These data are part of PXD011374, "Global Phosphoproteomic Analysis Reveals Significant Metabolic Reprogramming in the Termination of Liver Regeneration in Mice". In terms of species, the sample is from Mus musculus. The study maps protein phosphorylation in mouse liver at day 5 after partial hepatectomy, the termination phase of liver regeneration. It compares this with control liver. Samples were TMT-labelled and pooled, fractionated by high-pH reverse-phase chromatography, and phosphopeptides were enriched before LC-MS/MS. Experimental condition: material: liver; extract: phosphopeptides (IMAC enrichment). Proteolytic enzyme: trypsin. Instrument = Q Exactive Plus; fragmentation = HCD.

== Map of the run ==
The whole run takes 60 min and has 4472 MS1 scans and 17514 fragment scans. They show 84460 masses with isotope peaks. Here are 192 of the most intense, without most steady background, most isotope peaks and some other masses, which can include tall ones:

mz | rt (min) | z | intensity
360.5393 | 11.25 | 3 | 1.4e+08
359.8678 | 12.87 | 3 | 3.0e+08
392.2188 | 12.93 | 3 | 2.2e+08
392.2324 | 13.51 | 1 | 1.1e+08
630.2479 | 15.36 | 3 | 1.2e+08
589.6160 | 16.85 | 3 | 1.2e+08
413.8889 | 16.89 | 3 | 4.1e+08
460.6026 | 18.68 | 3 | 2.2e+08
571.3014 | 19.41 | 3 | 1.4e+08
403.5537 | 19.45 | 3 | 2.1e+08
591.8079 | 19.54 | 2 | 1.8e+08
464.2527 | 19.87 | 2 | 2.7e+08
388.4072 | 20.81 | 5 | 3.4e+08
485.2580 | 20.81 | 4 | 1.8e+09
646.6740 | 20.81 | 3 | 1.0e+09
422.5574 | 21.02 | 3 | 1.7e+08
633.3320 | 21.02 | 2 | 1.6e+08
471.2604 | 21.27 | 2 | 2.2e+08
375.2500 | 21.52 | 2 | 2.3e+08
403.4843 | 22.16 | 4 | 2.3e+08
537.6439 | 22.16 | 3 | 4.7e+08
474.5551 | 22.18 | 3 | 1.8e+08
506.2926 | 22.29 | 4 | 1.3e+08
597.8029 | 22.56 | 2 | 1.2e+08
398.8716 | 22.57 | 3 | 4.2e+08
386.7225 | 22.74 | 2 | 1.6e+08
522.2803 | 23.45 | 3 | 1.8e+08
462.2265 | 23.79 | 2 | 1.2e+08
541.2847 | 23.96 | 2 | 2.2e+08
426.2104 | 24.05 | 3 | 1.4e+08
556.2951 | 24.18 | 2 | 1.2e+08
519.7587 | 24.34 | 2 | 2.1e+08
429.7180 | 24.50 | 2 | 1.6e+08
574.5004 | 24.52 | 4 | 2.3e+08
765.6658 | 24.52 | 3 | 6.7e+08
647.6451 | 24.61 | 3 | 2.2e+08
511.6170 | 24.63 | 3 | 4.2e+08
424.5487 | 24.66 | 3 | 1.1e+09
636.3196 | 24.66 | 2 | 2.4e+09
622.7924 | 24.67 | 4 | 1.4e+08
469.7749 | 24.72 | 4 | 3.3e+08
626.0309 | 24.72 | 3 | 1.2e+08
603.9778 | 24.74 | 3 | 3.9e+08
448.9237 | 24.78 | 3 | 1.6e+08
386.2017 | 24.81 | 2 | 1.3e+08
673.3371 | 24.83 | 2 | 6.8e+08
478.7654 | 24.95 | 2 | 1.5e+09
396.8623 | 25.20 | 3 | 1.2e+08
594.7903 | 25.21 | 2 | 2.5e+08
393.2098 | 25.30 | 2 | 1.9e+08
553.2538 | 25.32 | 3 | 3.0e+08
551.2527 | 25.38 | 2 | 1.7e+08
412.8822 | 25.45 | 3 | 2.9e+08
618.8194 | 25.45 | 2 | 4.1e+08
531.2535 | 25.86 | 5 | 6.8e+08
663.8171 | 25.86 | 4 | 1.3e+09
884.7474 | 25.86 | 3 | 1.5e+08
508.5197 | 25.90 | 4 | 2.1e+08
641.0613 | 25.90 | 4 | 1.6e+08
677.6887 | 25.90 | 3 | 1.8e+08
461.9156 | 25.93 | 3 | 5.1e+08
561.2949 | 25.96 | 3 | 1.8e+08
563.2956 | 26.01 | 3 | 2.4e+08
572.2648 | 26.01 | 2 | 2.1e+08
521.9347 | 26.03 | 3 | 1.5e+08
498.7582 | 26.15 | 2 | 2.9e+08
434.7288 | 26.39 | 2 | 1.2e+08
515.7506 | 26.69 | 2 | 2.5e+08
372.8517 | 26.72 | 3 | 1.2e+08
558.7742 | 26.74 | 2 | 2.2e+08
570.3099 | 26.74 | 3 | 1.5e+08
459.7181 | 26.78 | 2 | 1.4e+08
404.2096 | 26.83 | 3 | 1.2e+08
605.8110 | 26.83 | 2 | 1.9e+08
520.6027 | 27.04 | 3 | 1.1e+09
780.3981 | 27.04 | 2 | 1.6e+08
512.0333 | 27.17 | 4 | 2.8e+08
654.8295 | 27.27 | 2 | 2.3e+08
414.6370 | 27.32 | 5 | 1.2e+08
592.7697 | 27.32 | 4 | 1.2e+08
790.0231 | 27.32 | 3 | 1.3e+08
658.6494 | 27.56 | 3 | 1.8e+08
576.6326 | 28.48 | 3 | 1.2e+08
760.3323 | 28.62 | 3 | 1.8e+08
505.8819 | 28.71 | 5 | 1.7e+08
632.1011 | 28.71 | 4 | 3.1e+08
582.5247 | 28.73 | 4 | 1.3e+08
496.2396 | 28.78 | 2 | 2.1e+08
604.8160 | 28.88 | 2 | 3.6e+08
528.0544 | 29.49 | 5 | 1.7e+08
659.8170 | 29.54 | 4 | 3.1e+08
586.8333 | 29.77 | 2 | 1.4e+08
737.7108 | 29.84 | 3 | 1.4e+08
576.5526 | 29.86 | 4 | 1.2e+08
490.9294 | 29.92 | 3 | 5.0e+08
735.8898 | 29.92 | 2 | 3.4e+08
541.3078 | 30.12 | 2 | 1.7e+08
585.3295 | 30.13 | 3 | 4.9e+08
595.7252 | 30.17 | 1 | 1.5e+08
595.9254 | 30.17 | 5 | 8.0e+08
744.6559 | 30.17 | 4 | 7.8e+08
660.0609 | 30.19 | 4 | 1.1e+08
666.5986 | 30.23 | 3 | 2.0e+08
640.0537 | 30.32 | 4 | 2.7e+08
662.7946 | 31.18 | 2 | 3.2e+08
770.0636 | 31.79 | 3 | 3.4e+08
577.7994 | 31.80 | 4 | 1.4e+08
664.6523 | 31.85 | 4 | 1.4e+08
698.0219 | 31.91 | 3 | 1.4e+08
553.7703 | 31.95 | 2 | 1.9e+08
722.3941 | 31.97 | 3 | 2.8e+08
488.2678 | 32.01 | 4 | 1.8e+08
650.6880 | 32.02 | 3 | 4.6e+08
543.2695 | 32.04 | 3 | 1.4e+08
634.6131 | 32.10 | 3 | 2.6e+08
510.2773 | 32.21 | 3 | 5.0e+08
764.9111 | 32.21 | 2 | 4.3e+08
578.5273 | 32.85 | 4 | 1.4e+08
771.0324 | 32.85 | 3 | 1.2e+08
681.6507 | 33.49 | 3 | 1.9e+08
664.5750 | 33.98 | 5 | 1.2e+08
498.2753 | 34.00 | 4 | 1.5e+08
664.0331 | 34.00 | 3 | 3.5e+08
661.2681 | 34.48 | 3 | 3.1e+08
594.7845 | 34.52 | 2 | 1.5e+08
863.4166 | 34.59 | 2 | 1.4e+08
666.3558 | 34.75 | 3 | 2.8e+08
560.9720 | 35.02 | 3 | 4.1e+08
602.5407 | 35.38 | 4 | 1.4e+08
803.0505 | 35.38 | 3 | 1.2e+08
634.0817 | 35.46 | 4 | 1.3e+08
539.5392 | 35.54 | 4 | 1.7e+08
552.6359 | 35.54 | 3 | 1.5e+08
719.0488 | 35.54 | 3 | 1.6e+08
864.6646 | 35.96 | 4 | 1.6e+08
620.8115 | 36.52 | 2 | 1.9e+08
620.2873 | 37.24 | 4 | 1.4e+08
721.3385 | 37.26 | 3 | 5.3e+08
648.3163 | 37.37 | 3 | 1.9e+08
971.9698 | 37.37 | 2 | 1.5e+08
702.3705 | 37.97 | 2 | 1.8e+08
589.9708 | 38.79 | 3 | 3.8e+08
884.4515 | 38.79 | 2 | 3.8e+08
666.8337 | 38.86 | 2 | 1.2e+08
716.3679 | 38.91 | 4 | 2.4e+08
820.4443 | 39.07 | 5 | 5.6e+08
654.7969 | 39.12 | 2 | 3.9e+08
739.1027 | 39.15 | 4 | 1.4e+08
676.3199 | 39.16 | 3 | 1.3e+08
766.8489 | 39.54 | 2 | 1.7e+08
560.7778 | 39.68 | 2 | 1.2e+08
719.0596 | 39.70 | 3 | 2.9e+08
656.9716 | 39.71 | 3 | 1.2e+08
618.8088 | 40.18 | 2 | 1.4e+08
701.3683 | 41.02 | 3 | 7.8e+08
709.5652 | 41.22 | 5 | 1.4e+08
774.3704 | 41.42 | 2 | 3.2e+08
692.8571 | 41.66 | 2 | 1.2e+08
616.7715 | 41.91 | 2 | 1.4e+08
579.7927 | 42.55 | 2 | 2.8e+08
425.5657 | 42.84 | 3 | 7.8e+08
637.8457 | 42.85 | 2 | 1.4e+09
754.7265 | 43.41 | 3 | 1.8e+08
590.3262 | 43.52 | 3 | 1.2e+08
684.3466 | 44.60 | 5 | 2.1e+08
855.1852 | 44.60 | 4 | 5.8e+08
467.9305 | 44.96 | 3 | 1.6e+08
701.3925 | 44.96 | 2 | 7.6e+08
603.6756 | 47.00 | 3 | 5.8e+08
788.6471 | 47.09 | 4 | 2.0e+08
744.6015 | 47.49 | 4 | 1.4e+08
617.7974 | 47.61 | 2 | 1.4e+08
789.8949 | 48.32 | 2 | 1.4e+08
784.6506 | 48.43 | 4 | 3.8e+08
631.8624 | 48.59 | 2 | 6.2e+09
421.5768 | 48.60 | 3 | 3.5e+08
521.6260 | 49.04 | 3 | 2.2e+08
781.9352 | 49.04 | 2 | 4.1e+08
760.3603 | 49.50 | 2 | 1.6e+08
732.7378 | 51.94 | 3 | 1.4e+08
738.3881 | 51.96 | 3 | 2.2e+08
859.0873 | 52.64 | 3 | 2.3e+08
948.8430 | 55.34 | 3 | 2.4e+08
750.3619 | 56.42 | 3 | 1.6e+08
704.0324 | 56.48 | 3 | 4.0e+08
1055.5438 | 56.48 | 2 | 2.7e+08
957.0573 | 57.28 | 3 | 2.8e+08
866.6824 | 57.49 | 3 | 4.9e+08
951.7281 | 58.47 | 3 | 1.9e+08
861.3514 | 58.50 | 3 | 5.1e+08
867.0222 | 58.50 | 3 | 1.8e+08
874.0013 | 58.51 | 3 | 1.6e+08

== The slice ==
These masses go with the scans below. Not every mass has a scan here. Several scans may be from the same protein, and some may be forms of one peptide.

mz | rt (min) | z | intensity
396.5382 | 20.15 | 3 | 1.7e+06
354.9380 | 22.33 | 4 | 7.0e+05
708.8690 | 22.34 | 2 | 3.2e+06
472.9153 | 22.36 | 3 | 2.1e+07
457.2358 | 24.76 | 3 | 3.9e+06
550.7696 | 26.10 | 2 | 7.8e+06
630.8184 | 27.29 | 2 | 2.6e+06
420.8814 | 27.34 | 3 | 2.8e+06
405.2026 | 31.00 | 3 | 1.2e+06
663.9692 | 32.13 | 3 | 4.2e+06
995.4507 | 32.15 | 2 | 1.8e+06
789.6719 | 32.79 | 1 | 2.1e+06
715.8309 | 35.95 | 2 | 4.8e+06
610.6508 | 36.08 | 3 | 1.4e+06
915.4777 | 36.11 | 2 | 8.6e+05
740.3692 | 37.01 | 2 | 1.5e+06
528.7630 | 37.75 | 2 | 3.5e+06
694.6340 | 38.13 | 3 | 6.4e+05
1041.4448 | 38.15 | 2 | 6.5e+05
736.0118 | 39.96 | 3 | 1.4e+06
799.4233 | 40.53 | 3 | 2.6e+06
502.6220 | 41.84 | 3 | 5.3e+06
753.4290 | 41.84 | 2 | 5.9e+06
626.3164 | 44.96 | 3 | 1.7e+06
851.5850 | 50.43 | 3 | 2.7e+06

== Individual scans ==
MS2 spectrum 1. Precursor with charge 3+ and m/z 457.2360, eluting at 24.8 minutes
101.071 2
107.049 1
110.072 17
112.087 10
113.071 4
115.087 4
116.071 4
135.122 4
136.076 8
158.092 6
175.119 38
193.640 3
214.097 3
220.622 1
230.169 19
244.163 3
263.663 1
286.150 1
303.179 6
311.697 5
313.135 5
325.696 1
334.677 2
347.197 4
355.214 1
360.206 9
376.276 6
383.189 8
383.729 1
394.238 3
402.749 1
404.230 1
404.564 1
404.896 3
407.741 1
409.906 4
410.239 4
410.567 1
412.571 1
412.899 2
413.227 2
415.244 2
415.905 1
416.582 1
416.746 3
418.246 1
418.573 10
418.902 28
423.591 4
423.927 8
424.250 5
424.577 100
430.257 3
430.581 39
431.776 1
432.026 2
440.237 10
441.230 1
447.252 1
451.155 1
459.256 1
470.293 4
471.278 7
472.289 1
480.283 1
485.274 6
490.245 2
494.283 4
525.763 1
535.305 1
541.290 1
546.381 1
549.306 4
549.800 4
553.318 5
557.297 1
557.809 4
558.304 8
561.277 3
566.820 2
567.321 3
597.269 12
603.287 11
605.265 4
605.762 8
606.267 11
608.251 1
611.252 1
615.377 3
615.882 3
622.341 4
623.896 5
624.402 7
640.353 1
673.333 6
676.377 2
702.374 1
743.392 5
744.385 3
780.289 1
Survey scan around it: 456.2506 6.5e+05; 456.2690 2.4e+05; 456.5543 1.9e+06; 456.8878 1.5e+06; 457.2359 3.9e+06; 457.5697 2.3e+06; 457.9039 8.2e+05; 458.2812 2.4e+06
Best match: [TMT6plex]-RTYS[Phospho]LHQR
Posterior probability: 98%
Peak annotations: p-98^3 = 424.577, y1 = 175.119, cleaved tag = 230.169, Imm-H = 110.072, Imm-R-17 = 112.087, y3 = 440.237, b4-98^2 = 360.206, Imm-Y = 136.076, y2 = 303.179, b6-98^2 = 485.274, y1-17 = 158.092, y4 = 553.318, y5-98 = 622.341, b2-17 = 470.293, b7-98^2 = 549.306, b5-98^2 = 416.746, b2^2 = 244.163, b1^2 = 193.640, Imm-Q = 101.071, y3^2 = 220.622, y2-17 = 286.150, b3^2 = 325.696

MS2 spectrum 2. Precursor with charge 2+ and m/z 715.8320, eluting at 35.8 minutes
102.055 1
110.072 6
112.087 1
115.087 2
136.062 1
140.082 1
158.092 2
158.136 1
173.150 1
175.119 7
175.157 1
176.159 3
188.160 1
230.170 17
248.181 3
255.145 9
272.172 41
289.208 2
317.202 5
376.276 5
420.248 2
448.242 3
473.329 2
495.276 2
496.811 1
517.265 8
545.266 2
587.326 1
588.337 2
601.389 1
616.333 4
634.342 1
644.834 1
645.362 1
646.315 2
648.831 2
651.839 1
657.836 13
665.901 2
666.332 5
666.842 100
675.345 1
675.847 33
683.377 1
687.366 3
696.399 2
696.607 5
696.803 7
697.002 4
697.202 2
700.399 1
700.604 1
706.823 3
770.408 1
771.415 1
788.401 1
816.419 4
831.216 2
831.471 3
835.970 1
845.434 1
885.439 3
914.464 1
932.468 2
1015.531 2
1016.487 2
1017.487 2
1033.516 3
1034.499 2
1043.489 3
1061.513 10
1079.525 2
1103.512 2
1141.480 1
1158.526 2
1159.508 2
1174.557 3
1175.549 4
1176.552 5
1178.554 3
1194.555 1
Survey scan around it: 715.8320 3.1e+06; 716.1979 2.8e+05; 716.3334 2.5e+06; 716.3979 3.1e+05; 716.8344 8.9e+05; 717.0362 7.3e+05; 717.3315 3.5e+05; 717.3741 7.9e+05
Best match: [TMT6plex]-SMS[Phospho]VATGSEPR
Posterior probability: 99%
Peak annotations: p-98^2 = 666.842, y2 = 272.172, cleaved tag = 230.170, b9-98 = 1061.513, y2-17 = 255.145, b3-98 = 517.265, y1 = 175.119, b1 = 317.202, y8 = 816.419, b4-98 = 616.333, b2 = 448.242, y9-98 = 885.439, b5-98 = 687.366, p-18^2 = 706.823, y6 = 646.315, y5 = 545.266, y10-98 isotope = 1017.487, y1-17 = 158.092, y10-98 = 1016.487, a2 = 420.248, b8-98 = 932.468, a1 = 289.208, Imm-R-17 = 112.087, Imm-E = 102.055, b9-18 = 1141.480, b7-98 = 845.434

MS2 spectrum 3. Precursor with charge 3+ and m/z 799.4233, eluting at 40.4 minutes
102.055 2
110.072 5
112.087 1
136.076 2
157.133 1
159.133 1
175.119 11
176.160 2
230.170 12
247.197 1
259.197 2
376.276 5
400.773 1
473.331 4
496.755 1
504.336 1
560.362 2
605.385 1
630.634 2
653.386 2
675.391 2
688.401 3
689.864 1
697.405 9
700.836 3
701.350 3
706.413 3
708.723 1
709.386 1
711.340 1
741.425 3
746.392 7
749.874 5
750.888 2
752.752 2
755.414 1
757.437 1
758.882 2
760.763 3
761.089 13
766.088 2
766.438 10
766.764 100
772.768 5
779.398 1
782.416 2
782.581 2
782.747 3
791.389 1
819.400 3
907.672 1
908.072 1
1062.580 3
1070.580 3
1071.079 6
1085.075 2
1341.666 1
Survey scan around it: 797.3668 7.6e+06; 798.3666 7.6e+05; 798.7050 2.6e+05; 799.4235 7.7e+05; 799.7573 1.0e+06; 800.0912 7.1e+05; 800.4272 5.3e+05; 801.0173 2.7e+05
Best match: [TMT6plex]-NK[TMT6plex]VPSRES[Phospho]VLGNC[Carbamidomethyl]LER
Posterior probability: 35%
Next best: [TMT6plex]-NK[TMT6plex]VPS[Phospho]RESVLGNC[Carbamidomethyl]LER, probability 25%
Same sequence; the site is what is uncertain.
Peak annotations, taking the likeliest candidate: p-98^3 = 766.764, cleaved tag = 230.170, y1 = 175.119, y13-98^2 = 749.874, b15-98^2 = 1062.580, y12-98^2 = 701.350, Imm-E = 102.055, Imm-R-17 = 112.087, b3^2 = 400.773

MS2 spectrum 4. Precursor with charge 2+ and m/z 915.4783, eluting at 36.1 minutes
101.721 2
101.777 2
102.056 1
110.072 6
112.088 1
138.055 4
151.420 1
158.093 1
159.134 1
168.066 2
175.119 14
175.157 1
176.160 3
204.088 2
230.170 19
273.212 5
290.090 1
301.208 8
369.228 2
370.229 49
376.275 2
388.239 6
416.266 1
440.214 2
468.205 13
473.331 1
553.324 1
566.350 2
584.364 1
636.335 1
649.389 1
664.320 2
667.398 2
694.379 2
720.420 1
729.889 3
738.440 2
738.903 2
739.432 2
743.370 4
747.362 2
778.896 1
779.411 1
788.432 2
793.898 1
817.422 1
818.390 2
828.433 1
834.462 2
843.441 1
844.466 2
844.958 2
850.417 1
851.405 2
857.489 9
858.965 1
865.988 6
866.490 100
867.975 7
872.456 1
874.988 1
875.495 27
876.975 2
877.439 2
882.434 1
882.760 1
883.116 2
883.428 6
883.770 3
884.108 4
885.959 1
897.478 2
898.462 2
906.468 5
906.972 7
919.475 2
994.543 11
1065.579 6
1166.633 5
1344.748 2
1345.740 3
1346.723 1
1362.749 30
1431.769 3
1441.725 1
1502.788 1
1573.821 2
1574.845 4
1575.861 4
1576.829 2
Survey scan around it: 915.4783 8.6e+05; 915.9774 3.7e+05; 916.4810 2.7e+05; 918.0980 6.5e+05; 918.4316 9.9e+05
Best match: [TMT6plex]-AS[Phospho]PVTAPSSGLHAAVR
Posterior probability: 99%
Peak annotations: p-98^2 = 866.490, b2-98 = 370.229, y14 = 1362.749, cleaved tag = 230.170, y1 = 175.119, b2 = 468.205, y10 = 994.543, b1 = 301.208, p-17^2 = 906.972, Imm-H = 110.072, y11 = 1065.579, a1 = 273.212, y12 = 1166.633, p-18^2 = 906.468, b13^2 = 743.370, y15-98 = 1431.769, y14-17 = 1345.740, b14-98^2 = 729.889, b6-18 = 818.390, b4 = 664.320, b5-18 = 747.362, b6-98 = 738.440, y14-18 = 1344.748, y9 = 897.478, b4-98 = 566.350, b13-98^2 = 694.379, b5-98 = 667.398, a2 = 440.214, y4 = 416.266, b14^2 = 778.896, y1-17 = 158.093, y5 = 553.324, a4 = 636.335, b15^2 = 828.433, y6-17 = 649.389, Imm-R-17 = 112.088

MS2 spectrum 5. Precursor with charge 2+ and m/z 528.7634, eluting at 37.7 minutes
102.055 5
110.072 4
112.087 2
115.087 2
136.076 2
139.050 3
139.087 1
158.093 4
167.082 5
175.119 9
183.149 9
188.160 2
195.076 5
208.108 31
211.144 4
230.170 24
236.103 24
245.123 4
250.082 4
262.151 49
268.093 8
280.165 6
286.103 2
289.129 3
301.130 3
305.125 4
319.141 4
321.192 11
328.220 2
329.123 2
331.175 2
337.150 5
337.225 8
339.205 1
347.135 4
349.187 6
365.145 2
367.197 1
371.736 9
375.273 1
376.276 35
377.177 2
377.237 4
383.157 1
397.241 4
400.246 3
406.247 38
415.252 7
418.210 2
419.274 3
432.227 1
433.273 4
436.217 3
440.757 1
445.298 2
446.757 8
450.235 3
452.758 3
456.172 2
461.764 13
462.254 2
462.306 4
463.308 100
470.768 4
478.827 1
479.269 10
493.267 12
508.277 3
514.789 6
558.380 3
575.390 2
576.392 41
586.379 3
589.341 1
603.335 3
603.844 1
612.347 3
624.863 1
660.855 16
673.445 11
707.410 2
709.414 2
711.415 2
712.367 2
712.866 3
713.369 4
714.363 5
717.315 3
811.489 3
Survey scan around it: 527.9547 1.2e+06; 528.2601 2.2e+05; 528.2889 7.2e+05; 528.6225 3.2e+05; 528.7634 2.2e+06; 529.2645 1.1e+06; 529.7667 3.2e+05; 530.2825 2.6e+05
Best match: [Acetyl]-SSS[Phospho]PLSK[TMT6plex]
Posterior probability: 80%
Peak annotations: y2 = 463.308, y3 = 576.392, y1 = 376.276, cleaved tag = 230.170, y4 = 673.445, y5-98^2 = 371.736, y4^2 = 337.225, y6-98^2 = 415.252, a1 = 102.055, y3-18 = 558.380, b3-98 = 286.103, y2-18 = 445.298, y4-18^2 = 328.220, b4-98 = 383.157

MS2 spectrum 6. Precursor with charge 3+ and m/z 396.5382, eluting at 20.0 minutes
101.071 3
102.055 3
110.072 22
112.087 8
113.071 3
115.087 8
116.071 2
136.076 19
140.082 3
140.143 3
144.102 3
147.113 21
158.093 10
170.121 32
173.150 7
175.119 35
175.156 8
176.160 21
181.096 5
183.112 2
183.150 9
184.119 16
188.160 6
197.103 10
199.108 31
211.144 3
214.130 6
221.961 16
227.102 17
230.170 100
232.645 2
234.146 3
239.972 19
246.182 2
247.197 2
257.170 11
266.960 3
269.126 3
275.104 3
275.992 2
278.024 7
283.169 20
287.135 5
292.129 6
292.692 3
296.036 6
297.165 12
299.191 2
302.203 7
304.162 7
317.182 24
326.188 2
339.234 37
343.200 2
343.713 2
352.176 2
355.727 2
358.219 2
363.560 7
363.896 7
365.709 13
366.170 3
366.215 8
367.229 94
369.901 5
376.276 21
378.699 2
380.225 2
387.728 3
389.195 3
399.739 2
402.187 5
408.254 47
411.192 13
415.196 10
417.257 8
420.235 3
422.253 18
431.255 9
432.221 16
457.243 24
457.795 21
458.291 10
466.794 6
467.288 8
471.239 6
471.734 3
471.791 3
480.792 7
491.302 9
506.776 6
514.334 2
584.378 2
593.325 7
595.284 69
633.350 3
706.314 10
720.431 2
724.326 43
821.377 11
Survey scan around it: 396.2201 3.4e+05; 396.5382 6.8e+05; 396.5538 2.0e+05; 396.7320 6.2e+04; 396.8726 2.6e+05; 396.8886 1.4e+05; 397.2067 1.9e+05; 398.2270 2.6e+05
Best match: [TMT6plex]-HPEYQER
Posterior probability: 99%
Peak annotations: cleaved tag = 230.170, b1 = 367.229, y4 = 595.284, y5 = 724.326, a1 = 339.234, y1 = 175.119, Imm-H = 110.072, Imm-Y = 136.076, b1^2 = 184.119, y3 = 432.221, y6^2 = 411.192, b3^2 = 297.165, y6 = 821.377, y3-17 = 415.196, y5-18 = 706.314, y1-17 = 158.093, Imm-R-17 = 112.087, y2 = 304.162, b3 = 593.325, y2-17 = 287.135, y6-18^2 = 402.187, Imm-E = 102.055, Imm-Q = 101.071, b2^2 = 232.645, b4^2 = 378.699

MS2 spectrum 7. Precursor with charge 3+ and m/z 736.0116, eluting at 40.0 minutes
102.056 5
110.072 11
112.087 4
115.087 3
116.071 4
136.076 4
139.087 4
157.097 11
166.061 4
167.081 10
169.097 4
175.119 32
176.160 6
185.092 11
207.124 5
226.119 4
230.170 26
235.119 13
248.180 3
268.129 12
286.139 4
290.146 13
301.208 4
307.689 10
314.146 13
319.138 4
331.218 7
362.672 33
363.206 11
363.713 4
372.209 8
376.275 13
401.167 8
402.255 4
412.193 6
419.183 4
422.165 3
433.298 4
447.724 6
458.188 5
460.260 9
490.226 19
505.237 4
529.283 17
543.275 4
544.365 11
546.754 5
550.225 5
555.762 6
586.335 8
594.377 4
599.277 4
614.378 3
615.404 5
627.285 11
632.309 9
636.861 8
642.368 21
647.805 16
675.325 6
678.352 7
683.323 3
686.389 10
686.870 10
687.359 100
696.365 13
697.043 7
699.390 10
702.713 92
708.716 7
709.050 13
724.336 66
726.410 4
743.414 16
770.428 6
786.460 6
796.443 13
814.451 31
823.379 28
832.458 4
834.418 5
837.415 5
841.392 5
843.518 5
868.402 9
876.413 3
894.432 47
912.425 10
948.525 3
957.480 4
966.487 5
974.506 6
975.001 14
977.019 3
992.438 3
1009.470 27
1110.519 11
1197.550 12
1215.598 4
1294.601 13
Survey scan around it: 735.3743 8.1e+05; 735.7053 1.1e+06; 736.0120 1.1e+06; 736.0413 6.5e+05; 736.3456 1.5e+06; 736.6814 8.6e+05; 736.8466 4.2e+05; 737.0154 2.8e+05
Best match: [TMT6plex]-TES[Phospho]LTAPSTN[Deamidated]GLPHAEDR
Posterior probability: 90%
Peak annotations: y6 = 724.336, y6^2 = 362.672, y1 = 175.119, b6-98 = 814.451, b5-18 = 823.379, b7 = 1009.470, cleaved tag = 230.170, b4-98 = 642.368, y4 = 490.226, b3-98 = 529.283, b5-98 = 743.414, y12^2 = 647.805, y5^2 = 314.146, y2 = 290.146, y12 = 1294.601, int. PH = 235.119, int. PST-18 = 268.129, b9 = 1197.550, y10 = 1110.519, Imm-H = 110.072, int. PS = 185.092, y5 = 627.285, int. PS-28 = 157.097, int. PS-18 = 167.081, b6 = 912.425, b2 = 460.260, int. PSTN[Deamidated] = 401.167, b1 = 331.218, y8^2 = 447.724, y10^2 = 555.762, b5 = 841.392, y10-18^2 = 546.754, Imm-E = 102.056, int. PHAED = 550.225, y7 = 837.415, int. PSTN[Deamidated]G = 458.188, int. PH-28 = 207.124, y11^2 = 599.277, y9^2 = 505.237, int. PST = 286.139, int. AP = 169.097, Imm-R-17 = 112.087, y9-17 = 992.438, y13^2 = 683.323

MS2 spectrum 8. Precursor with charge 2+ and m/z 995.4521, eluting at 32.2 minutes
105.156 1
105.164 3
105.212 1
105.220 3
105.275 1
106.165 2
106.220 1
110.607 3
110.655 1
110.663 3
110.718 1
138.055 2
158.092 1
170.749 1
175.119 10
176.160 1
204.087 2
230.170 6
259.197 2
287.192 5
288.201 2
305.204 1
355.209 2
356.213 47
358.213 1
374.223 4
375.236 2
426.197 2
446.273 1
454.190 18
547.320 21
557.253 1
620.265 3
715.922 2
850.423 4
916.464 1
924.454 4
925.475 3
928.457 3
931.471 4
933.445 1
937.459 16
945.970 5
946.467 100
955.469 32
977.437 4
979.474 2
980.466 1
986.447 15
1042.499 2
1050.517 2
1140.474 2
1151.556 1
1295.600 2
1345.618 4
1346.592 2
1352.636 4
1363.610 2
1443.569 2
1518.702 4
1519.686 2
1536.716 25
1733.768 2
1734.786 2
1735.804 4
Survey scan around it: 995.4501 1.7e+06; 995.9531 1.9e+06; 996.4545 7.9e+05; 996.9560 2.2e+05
Best match: [TMT6plex]-GS[Phospho]PSGGSTAETSDTASIR
Posterior probability: 99%
Peak annotations: p-98^2 = 946.467, b2-98 = 356.213, y16 = 1536.716, y5 = 547.320, b2 = 454.190, p-18^2 = 986.447, y1 = 175.119, cleaved tag = 230.170, b1 = 287.192, b13-98 = 1345.618, y14 = 1352.636, y8 = 850.423, y16-18 = 1518.702, b4-18 = 620.265, y10 = 1050.517, y3 = 375.236, y16-17 = 1519.686, y13 = 1295.600, a2 = 426.197, b13 = 1443.569, b10-98 = 1042.499, y2 = 288.201, y9 = 979.474, b10 = 1140.474, a1 = 259.197, y4 = 446.273, y3-17 = 358.213, y11 = 1151.556, y1-17 = 158.092

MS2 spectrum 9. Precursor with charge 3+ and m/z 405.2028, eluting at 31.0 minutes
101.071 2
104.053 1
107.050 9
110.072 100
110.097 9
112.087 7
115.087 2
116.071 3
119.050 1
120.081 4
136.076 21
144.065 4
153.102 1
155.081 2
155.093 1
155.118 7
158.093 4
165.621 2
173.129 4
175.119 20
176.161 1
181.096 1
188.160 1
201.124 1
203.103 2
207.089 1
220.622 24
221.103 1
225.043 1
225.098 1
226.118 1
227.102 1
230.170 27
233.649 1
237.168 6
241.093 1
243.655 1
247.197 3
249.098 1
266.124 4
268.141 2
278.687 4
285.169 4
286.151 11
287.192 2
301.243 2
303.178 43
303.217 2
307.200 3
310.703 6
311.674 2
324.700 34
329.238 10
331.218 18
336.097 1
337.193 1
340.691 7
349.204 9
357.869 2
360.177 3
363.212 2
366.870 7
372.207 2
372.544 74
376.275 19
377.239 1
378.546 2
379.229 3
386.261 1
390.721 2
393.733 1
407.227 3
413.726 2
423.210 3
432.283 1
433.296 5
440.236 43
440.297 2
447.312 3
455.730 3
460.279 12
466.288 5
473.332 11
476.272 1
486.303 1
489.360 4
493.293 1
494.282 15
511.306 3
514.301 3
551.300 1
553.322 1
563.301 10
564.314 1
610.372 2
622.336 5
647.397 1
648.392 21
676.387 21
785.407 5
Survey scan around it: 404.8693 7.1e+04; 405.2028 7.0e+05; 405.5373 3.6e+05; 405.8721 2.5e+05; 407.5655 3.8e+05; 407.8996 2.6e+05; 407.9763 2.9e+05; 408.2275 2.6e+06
Against scan 1, this peptide measures about 156.10 Da lighter. Shared peaks include scan 1's y1, y2, y3, y3^2 and y4.
Best match: [TMT6plex]-TYS[Phospho]LHQR
Posterior probability: 99%
Peak annotations: Imm-H = 110.072, p-98^3 = 372.544, y3 = 440.236, y2 = 303.178, cleaved tag = 230.170, y3^2 = 220.622, b4-98 = 676.387, Imm-Y = 136.076, y1 = 175.119, b1 = 331.218, b2 = 494.282, y2-17 = 286.151, b3-98 = 563.301, Imm-R-17 = 112.087, a2 = 466.288, y6-98 = 785.407, y5-98 = 622.336, int. HQ = 266.124, y1-17 = 158.093, y2-18 = 285.169, b5-98^2 = 407.227, y3-17 = 423.210, Imm-Q = 101.071, y5-98^2 = 311.674, y4 = 553.322, b2-18 = 476.272

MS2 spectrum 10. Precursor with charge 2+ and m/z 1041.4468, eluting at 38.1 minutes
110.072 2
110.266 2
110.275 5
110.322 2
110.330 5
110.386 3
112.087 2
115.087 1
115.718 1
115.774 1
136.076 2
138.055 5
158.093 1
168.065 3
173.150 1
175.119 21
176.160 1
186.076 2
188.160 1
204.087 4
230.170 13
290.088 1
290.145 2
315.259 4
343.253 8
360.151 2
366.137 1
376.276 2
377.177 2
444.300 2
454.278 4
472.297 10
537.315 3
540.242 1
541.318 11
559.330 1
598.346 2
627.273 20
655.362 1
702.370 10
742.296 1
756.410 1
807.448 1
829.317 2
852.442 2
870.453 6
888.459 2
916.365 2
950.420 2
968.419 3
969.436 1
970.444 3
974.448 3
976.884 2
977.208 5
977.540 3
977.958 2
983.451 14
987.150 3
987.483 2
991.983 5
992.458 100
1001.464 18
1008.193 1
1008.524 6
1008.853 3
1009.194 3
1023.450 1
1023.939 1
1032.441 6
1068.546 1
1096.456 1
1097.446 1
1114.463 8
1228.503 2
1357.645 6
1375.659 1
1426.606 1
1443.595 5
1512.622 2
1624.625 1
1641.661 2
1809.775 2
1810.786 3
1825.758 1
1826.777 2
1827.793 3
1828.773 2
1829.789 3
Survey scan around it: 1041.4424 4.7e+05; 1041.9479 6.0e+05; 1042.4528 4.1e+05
Best match: [TMT6plex]-LES[Phospho]GGTNPTSSDSYSDR
Posterior probability: 99%
Peak annotations: p-98^2 = 992.458, y1 = 175.119, y5 = 627.273, cleaved tag = 230.170, b3-98 = 541.318, b2 = 472.297, b1 = 343.253, y10 = 1114.463, b7-98 = 870.453, p-18^2 = 1032.441, b12-98 = 1357.645, y14 = 1443.595, a1 = 315.259, b16-98 isotope = 1810.786, b7 = 968.419, y15-98 = 1512.622, y16-98 = 1641.661, y11 = 1228.503, y8 = 916.365, b16-98 = 1809.775, y3 = 377.177, Imm-Y = 136.076, y3-17 = 360.151, a2 = 444.300, Imm-R-17 = 112.087, b4-98 = 598.346, y2 = 290.145, b7-18 = 950.420, y1-17 = 158.093, b6-98 = 756.410, y10-17 = 1097.446, b5-98 = 655.362, y4 = 540.242, y10-18 = 1096.456, y6 = 742.296, b9-98 = 1068.546

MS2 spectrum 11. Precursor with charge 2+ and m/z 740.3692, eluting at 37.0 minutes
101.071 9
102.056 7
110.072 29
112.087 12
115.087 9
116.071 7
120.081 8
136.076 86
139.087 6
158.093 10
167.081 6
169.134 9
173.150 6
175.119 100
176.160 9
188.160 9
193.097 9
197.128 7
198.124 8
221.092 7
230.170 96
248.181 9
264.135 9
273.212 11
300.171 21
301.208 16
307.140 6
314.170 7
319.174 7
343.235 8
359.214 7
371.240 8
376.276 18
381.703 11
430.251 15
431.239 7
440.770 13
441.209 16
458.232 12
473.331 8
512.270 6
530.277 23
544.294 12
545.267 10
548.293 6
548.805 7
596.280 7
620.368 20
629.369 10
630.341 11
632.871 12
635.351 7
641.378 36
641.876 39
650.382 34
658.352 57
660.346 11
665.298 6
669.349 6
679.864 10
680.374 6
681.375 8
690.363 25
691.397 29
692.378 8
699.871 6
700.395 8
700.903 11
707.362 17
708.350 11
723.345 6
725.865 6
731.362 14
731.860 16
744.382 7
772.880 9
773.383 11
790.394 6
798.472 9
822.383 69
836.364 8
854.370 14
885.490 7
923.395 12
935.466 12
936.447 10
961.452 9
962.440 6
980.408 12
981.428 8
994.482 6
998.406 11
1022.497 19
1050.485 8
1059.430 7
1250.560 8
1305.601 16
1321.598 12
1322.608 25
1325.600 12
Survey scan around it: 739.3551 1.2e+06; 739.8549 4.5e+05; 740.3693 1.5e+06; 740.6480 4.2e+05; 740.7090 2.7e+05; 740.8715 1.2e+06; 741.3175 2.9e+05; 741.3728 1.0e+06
Best match: [TMT6plex]-AENYDISPADR
Posterior probability: 99%
Peak annotations: y1 = 175.119, cleaved tag = 230.170, Imm-Y = 136.076, b5 = 822.383, y6 = 658.352, b7 = 1022.497, b4 = 707.362, y4-17 = 441.209, b1 = 301.208, p-17^2 = 731.860, b10 = 1305.601, b2 = 430.251, p-18^2 = 731.362, b6 = 935.466, Imm-R-17 = 112.087, y4 = 458.232, b3 = 544.294, y7 = 773.383, a1 = 273.212, y8 = 936.447, y5 = 545.267, y1-17 = 158.093, y5-18^2 = 264.135, y9 = 1050.485, Imm-E = 102.056

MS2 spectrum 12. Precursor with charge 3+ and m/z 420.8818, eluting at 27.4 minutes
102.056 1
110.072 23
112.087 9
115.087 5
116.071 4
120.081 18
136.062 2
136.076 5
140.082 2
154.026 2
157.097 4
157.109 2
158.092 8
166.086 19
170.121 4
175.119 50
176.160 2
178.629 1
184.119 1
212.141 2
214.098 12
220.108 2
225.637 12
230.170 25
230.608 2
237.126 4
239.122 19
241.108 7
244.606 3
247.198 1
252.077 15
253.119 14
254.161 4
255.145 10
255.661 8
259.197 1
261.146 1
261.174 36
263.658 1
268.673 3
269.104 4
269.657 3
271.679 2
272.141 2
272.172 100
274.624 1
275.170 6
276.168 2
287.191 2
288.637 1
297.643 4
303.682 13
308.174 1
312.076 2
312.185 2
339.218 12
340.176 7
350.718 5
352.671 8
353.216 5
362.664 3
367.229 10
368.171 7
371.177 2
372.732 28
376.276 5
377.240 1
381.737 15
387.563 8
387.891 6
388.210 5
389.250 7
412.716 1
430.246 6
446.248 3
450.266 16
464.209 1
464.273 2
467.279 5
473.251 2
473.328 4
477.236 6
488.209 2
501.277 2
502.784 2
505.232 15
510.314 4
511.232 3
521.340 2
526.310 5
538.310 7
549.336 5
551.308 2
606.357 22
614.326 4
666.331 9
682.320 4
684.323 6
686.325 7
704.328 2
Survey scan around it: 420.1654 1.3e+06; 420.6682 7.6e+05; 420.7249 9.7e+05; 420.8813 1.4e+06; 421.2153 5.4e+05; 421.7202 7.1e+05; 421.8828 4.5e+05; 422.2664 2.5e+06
Best match: [TMT6plex]-HT[Phospho]VGVADPR
Posterior probability: 99%
Peak annotations: y2 = 272.172, y1 = 175.119, cleaved tag = 230.170, Imm-H = 110.072, b4-98 = 606.357, b2-98 = 450.266, b4-98^2 = 303.682, b2-98^2 = 225.637, y2-17 = 255.145, b1 = 367.229, Imm-R-17 = 112.087, y1-17 = 158.092, b4^2 = 352.671, b4-18 = 686.325, b3-98^2 = 275.170, b3-98 = 549.336, b5-98^2 = 353.216, y2-18 = 254.161, y6 = 614.326, b7-98^2 = 446.248, y1-18 = 157.109, b4 = 704.328, b2^2 = 274.624, b1^2 = 184.119

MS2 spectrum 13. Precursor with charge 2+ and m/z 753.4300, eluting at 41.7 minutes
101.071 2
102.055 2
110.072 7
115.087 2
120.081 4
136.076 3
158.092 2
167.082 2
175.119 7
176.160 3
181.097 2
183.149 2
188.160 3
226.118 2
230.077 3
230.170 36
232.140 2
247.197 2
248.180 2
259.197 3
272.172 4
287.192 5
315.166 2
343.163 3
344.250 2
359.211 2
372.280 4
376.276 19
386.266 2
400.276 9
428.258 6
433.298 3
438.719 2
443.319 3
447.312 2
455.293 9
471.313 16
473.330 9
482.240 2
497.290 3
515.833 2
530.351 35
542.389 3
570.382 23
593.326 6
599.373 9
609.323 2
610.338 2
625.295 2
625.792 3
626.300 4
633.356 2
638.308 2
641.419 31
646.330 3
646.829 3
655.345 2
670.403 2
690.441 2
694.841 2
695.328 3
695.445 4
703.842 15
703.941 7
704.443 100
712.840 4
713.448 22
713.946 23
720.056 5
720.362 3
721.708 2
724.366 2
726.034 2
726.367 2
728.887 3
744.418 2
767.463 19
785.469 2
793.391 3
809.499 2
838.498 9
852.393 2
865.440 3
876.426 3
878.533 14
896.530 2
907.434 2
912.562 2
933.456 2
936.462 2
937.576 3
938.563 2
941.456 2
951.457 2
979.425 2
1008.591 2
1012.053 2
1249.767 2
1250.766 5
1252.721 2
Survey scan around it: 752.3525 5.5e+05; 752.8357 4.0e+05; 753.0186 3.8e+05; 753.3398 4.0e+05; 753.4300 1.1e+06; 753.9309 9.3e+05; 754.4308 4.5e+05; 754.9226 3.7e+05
Best match: [TMT6plex]-GLAVAPAS[Phospho]PGK[TMT6plex]
Posterior probability: 99%
Peak annotations: p-98^2 = 704.443, cleaved tag = 230.170, y3 = 530.351, b5 = 641.419, b4 = 570.382, y6-98 = 767.463, y1 = 376.276, b3 = 471.313, b8-98 = 878.533, y7-98 = 838.498, y4-98 = 599.373, b2 = 400.276, b1 = 287.192, a2 = 372.280, a4 = 542.389, a3 = 443.319, y6 = 865.440, y2 = 433.298, a1 = 259.197, y8-98 = 937.576, p-18^2 = 744.418, y10^2 = 610.338, y5-98 = 670.403

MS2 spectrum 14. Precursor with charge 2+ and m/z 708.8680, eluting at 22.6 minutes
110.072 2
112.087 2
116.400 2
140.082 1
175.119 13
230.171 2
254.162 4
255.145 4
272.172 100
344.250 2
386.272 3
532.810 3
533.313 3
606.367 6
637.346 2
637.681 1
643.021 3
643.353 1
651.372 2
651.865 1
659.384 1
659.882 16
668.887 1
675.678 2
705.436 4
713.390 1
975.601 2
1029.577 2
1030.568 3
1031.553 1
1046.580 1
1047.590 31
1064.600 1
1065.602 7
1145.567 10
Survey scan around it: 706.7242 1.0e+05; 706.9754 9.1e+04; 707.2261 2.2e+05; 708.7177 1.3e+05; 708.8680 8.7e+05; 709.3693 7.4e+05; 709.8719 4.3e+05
Best match: [TMT6plex]-RHT[Phospho]VGVADPR
Posterior probability: 99%
Peak annotations: y2 = 272.172, b8-98 = 1047.590, p-98^2 = 659.882, y1 = 175.119, b8 = 1145.567, b3-98 = 606.367, y2-17 = 255.145, y2-18 = 254.162, b4-98 = 705.436, b1 = 386.272, Imm-H = 110.072, Imm-R-17 = 112.087, cleaved tag = 230.171, y7 = 713.390

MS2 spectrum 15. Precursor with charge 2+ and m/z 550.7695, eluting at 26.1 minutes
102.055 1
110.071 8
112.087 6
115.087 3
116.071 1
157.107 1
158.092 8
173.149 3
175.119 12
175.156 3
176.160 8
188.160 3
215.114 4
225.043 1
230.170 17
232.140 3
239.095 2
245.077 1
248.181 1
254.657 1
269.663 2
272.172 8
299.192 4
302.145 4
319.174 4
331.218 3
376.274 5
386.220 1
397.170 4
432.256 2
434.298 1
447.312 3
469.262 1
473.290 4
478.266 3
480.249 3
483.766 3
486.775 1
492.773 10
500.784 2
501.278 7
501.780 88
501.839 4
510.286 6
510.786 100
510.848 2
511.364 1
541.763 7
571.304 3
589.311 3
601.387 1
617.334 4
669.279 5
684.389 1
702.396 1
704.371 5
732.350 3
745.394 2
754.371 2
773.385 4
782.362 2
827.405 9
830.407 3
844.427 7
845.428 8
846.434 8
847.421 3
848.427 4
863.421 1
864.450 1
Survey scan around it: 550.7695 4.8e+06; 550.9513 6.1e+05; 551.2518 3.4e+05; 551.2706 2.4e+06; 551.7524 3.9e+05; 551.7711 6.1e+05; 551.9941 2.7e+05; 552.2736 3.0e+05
Best match: [TMT6plex]-S[Phospho]SGQLSGR
Posterior probability: 98%
Peak annotations: p-98^2 = 501.780, cleaved tag = 230.170, y1 = 175.119, y1-17 = 158.092, p-18^2 = 541.763, Imm-R-17 = 112.087, y7 = 704.371, b4 = 669.279, y2-17 = 215.114, b1 = 397.170, y6 = 617.334, y3 = 319.174, y3-17 = 302.145, b4-98 = 571.304, y2 = 232.140, b5 = 782.362, y4 = 432.256, a5 = 754.371, b5-98 = 684.389, b2-98 = 386.220, y1-18 = 157.107

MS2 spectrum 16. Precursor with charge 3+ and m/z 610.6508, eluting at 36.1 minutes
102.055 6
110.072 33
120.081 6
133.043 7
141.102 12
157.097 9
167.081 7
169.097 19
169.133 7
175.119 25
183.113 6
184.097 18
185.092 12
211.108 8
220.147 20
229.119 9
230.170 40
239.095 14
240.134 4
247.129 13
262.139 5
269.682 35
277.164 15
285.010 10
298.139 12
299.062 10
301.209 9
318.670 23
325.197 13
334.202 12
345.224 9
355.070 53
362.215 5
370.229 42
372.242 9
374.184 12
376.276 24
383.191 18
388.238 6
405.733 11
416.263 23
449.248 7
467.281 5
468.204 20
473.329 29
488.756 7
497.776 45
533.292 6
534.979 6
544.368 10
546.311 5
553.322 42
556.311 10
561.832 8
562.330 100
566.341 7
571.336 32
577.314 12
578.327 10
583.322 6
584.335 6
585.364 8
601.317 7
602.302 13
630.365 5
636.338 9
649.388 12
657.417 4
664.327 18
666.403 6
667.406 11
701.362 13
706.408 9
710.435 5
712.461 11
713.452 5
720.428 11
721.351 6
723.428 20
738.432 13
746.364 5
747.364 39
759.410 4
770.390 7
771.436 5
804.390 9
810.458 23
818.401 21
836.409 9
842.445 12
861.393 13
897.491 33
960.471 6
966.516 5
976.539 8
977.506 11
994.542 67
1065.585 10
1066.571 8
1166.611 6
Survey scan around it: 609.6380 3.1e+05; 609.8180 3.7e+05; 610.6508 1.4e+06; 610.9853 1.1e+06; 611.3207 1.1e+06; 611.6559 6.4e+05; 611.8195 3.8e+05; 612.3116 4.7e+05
Same neutral mass as scan 4, at another charge and at about the same time. Shared peaks include that scan's b2, b4, y1, y4, y5, y9, y10 and y11.
Best match: [TMT6plex]-AS[Phospho]PVTAPSSGLHAAVR
Posterior probability: 90%
Peak annotations: y10 = 994.542, y10^2 = 497.776, b2-98 = 370.229, y5 = 553.322, cleaved tag = 230.170, b5-18 = 747.364, y9 = 897.491, Imm-H = 110.072, y1 = 175.119, y8 = 810.458, y4 = 416.263, b6-18 = 818.401, b2 = 468.204, y7 = 723.428, int. AP = 169.097, b4 = 664.327, y5^2 = 277.164, b6-98 = 738.432, y6-17^2 = 325.197, int. AP-28 = 141.102, int. PS = 185.092, y8^2 = 405.733, y10-17 = 977.506, b5-98 = 667.406, y11 = 1065.585, b1 = 301.209, int. PS-28 = 157.097, y3 = 345.224, y7-17 = 706.408, b6 = 836.409, y10-18 = 976.539, b10-98 = 1066.571, int. PS-18 = 167.081, y9^2 = 449.248, y6 = 666.403, y11^2 = 533.292, b3-98 = 467.281, y7^2 = 362.215

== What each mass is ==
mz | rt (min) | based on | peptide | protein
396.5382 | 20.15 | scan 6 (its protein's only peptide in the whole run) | [TMT6plex]-HPEYQER | Cyp4f3 (or a close relative) (rests on one peptide)
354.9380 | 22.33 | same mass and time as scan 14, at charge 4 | [TMT6plex]-RHT[Phospho]VGVADPR | Sik3
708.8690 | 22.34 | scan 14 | [TMT6plex]-RHT[Phospho]VGVADPR | Sik3
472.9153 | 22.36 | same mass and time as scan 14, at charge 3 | [TMT6plex]-RHT[Phospho]VGVADPR | Sik3
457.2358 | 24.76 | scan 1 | [TMT6plex]-RTYS[Phospho]LHQR | Nhsl3
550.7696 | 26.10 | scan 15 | [TMT6plex]-S[Phospho]SGQLSGR | Nhsl3
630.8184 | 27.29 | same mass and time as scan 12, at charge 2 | [TMT6plex]-HT[Phospho]VGVADPR | Sik3
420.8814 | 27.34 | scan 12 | [TMT6plex]-HT[Phospho]VGVADPR | Sik3
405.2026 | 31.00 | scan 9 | [TMT6plex]-TYS[Phospho]LHQR | Nhsl3
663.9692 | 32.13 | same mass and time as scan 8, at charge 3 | [TMT6plex]-GS[Phospho]PSGGSTAETSDTASIR | Nhsl3
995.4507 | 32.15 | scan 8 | [TMT6plex]-GS[Phospho]PSGGSTAETSDTASIR | Nhsl3
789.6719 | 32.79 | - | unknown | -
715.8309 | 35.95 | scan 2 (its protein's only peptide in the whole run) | [TMT6plex]-SMS[Phospho]VATGSEPR | Cep131 (rests on one peptide)
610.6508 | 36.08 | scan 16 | [TMT6plex]-AS[Phospho]PVTAPSSGLHAAVR | Nhsl3
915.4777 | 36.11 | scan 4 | [TMT6plex]-AS[Phospho]PVTAPSSGLHAAVR | Nhsl3
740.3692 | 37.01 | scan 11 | [TMT6plex]-AENYDISPADR | Uba1
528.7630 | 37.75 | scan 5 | [Acetyl]-SSS[Phospho]PLSK[TMT6plex] (uncertain) | Uba1, if the peptide is right
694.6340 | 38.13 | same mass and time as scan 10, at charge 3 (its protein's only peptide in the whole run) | [TMT6plex]-LES[Phospho]GGTNPTSSDSYSDR | Ppp1r12b (rests on one peptide)
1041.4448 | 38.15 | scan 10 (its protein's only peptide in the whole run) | [TMT6plex]-LES[Phospho]GGTNPTSSDSYSDR | Ppp1r12b (rests on one peptide)
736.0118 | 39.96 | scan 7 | [TMT6plex]-TES[Phospho]LTAPSTN[Deamidated]GLPHAEDR | Nhsl3
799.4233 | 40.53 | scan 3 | [TMT6plex]-NK[TMT6plex]VPSRES[Phospho]VLGNC[Carbamidomethyl]LER (only a guess) | Sik3, if the peptide is right
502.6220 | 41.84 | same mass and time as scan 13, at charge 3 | [TMT6plex]-GLAVAPAS[Phospho]PGK[TMT6plex] | Nhsl3
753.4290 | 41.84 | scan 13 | [TMT6plex]-GLAVAPAS[Phospho]PGK[TMT6plex] | Nhsl3
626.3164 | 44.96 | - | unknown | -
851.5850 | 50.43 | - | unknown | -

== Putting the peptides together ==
- Scans 1, 4, 7, 8, 9, 13, 15 and 16: 7 peptides of NHS-like protein 3 (Nhsl3, A2A7S8). These scans cover residues 401-426, 442-449, 536-546, 841-856 and 965-982 of its 1013 residues.
- Scans 12 and 14: 2 peptides of Serine/threonine-protein kinase SIK3 (Sik3, Q6P4S6). These scans cover residues 467-476 of its 1369 residues. Scan 3 may belong here too.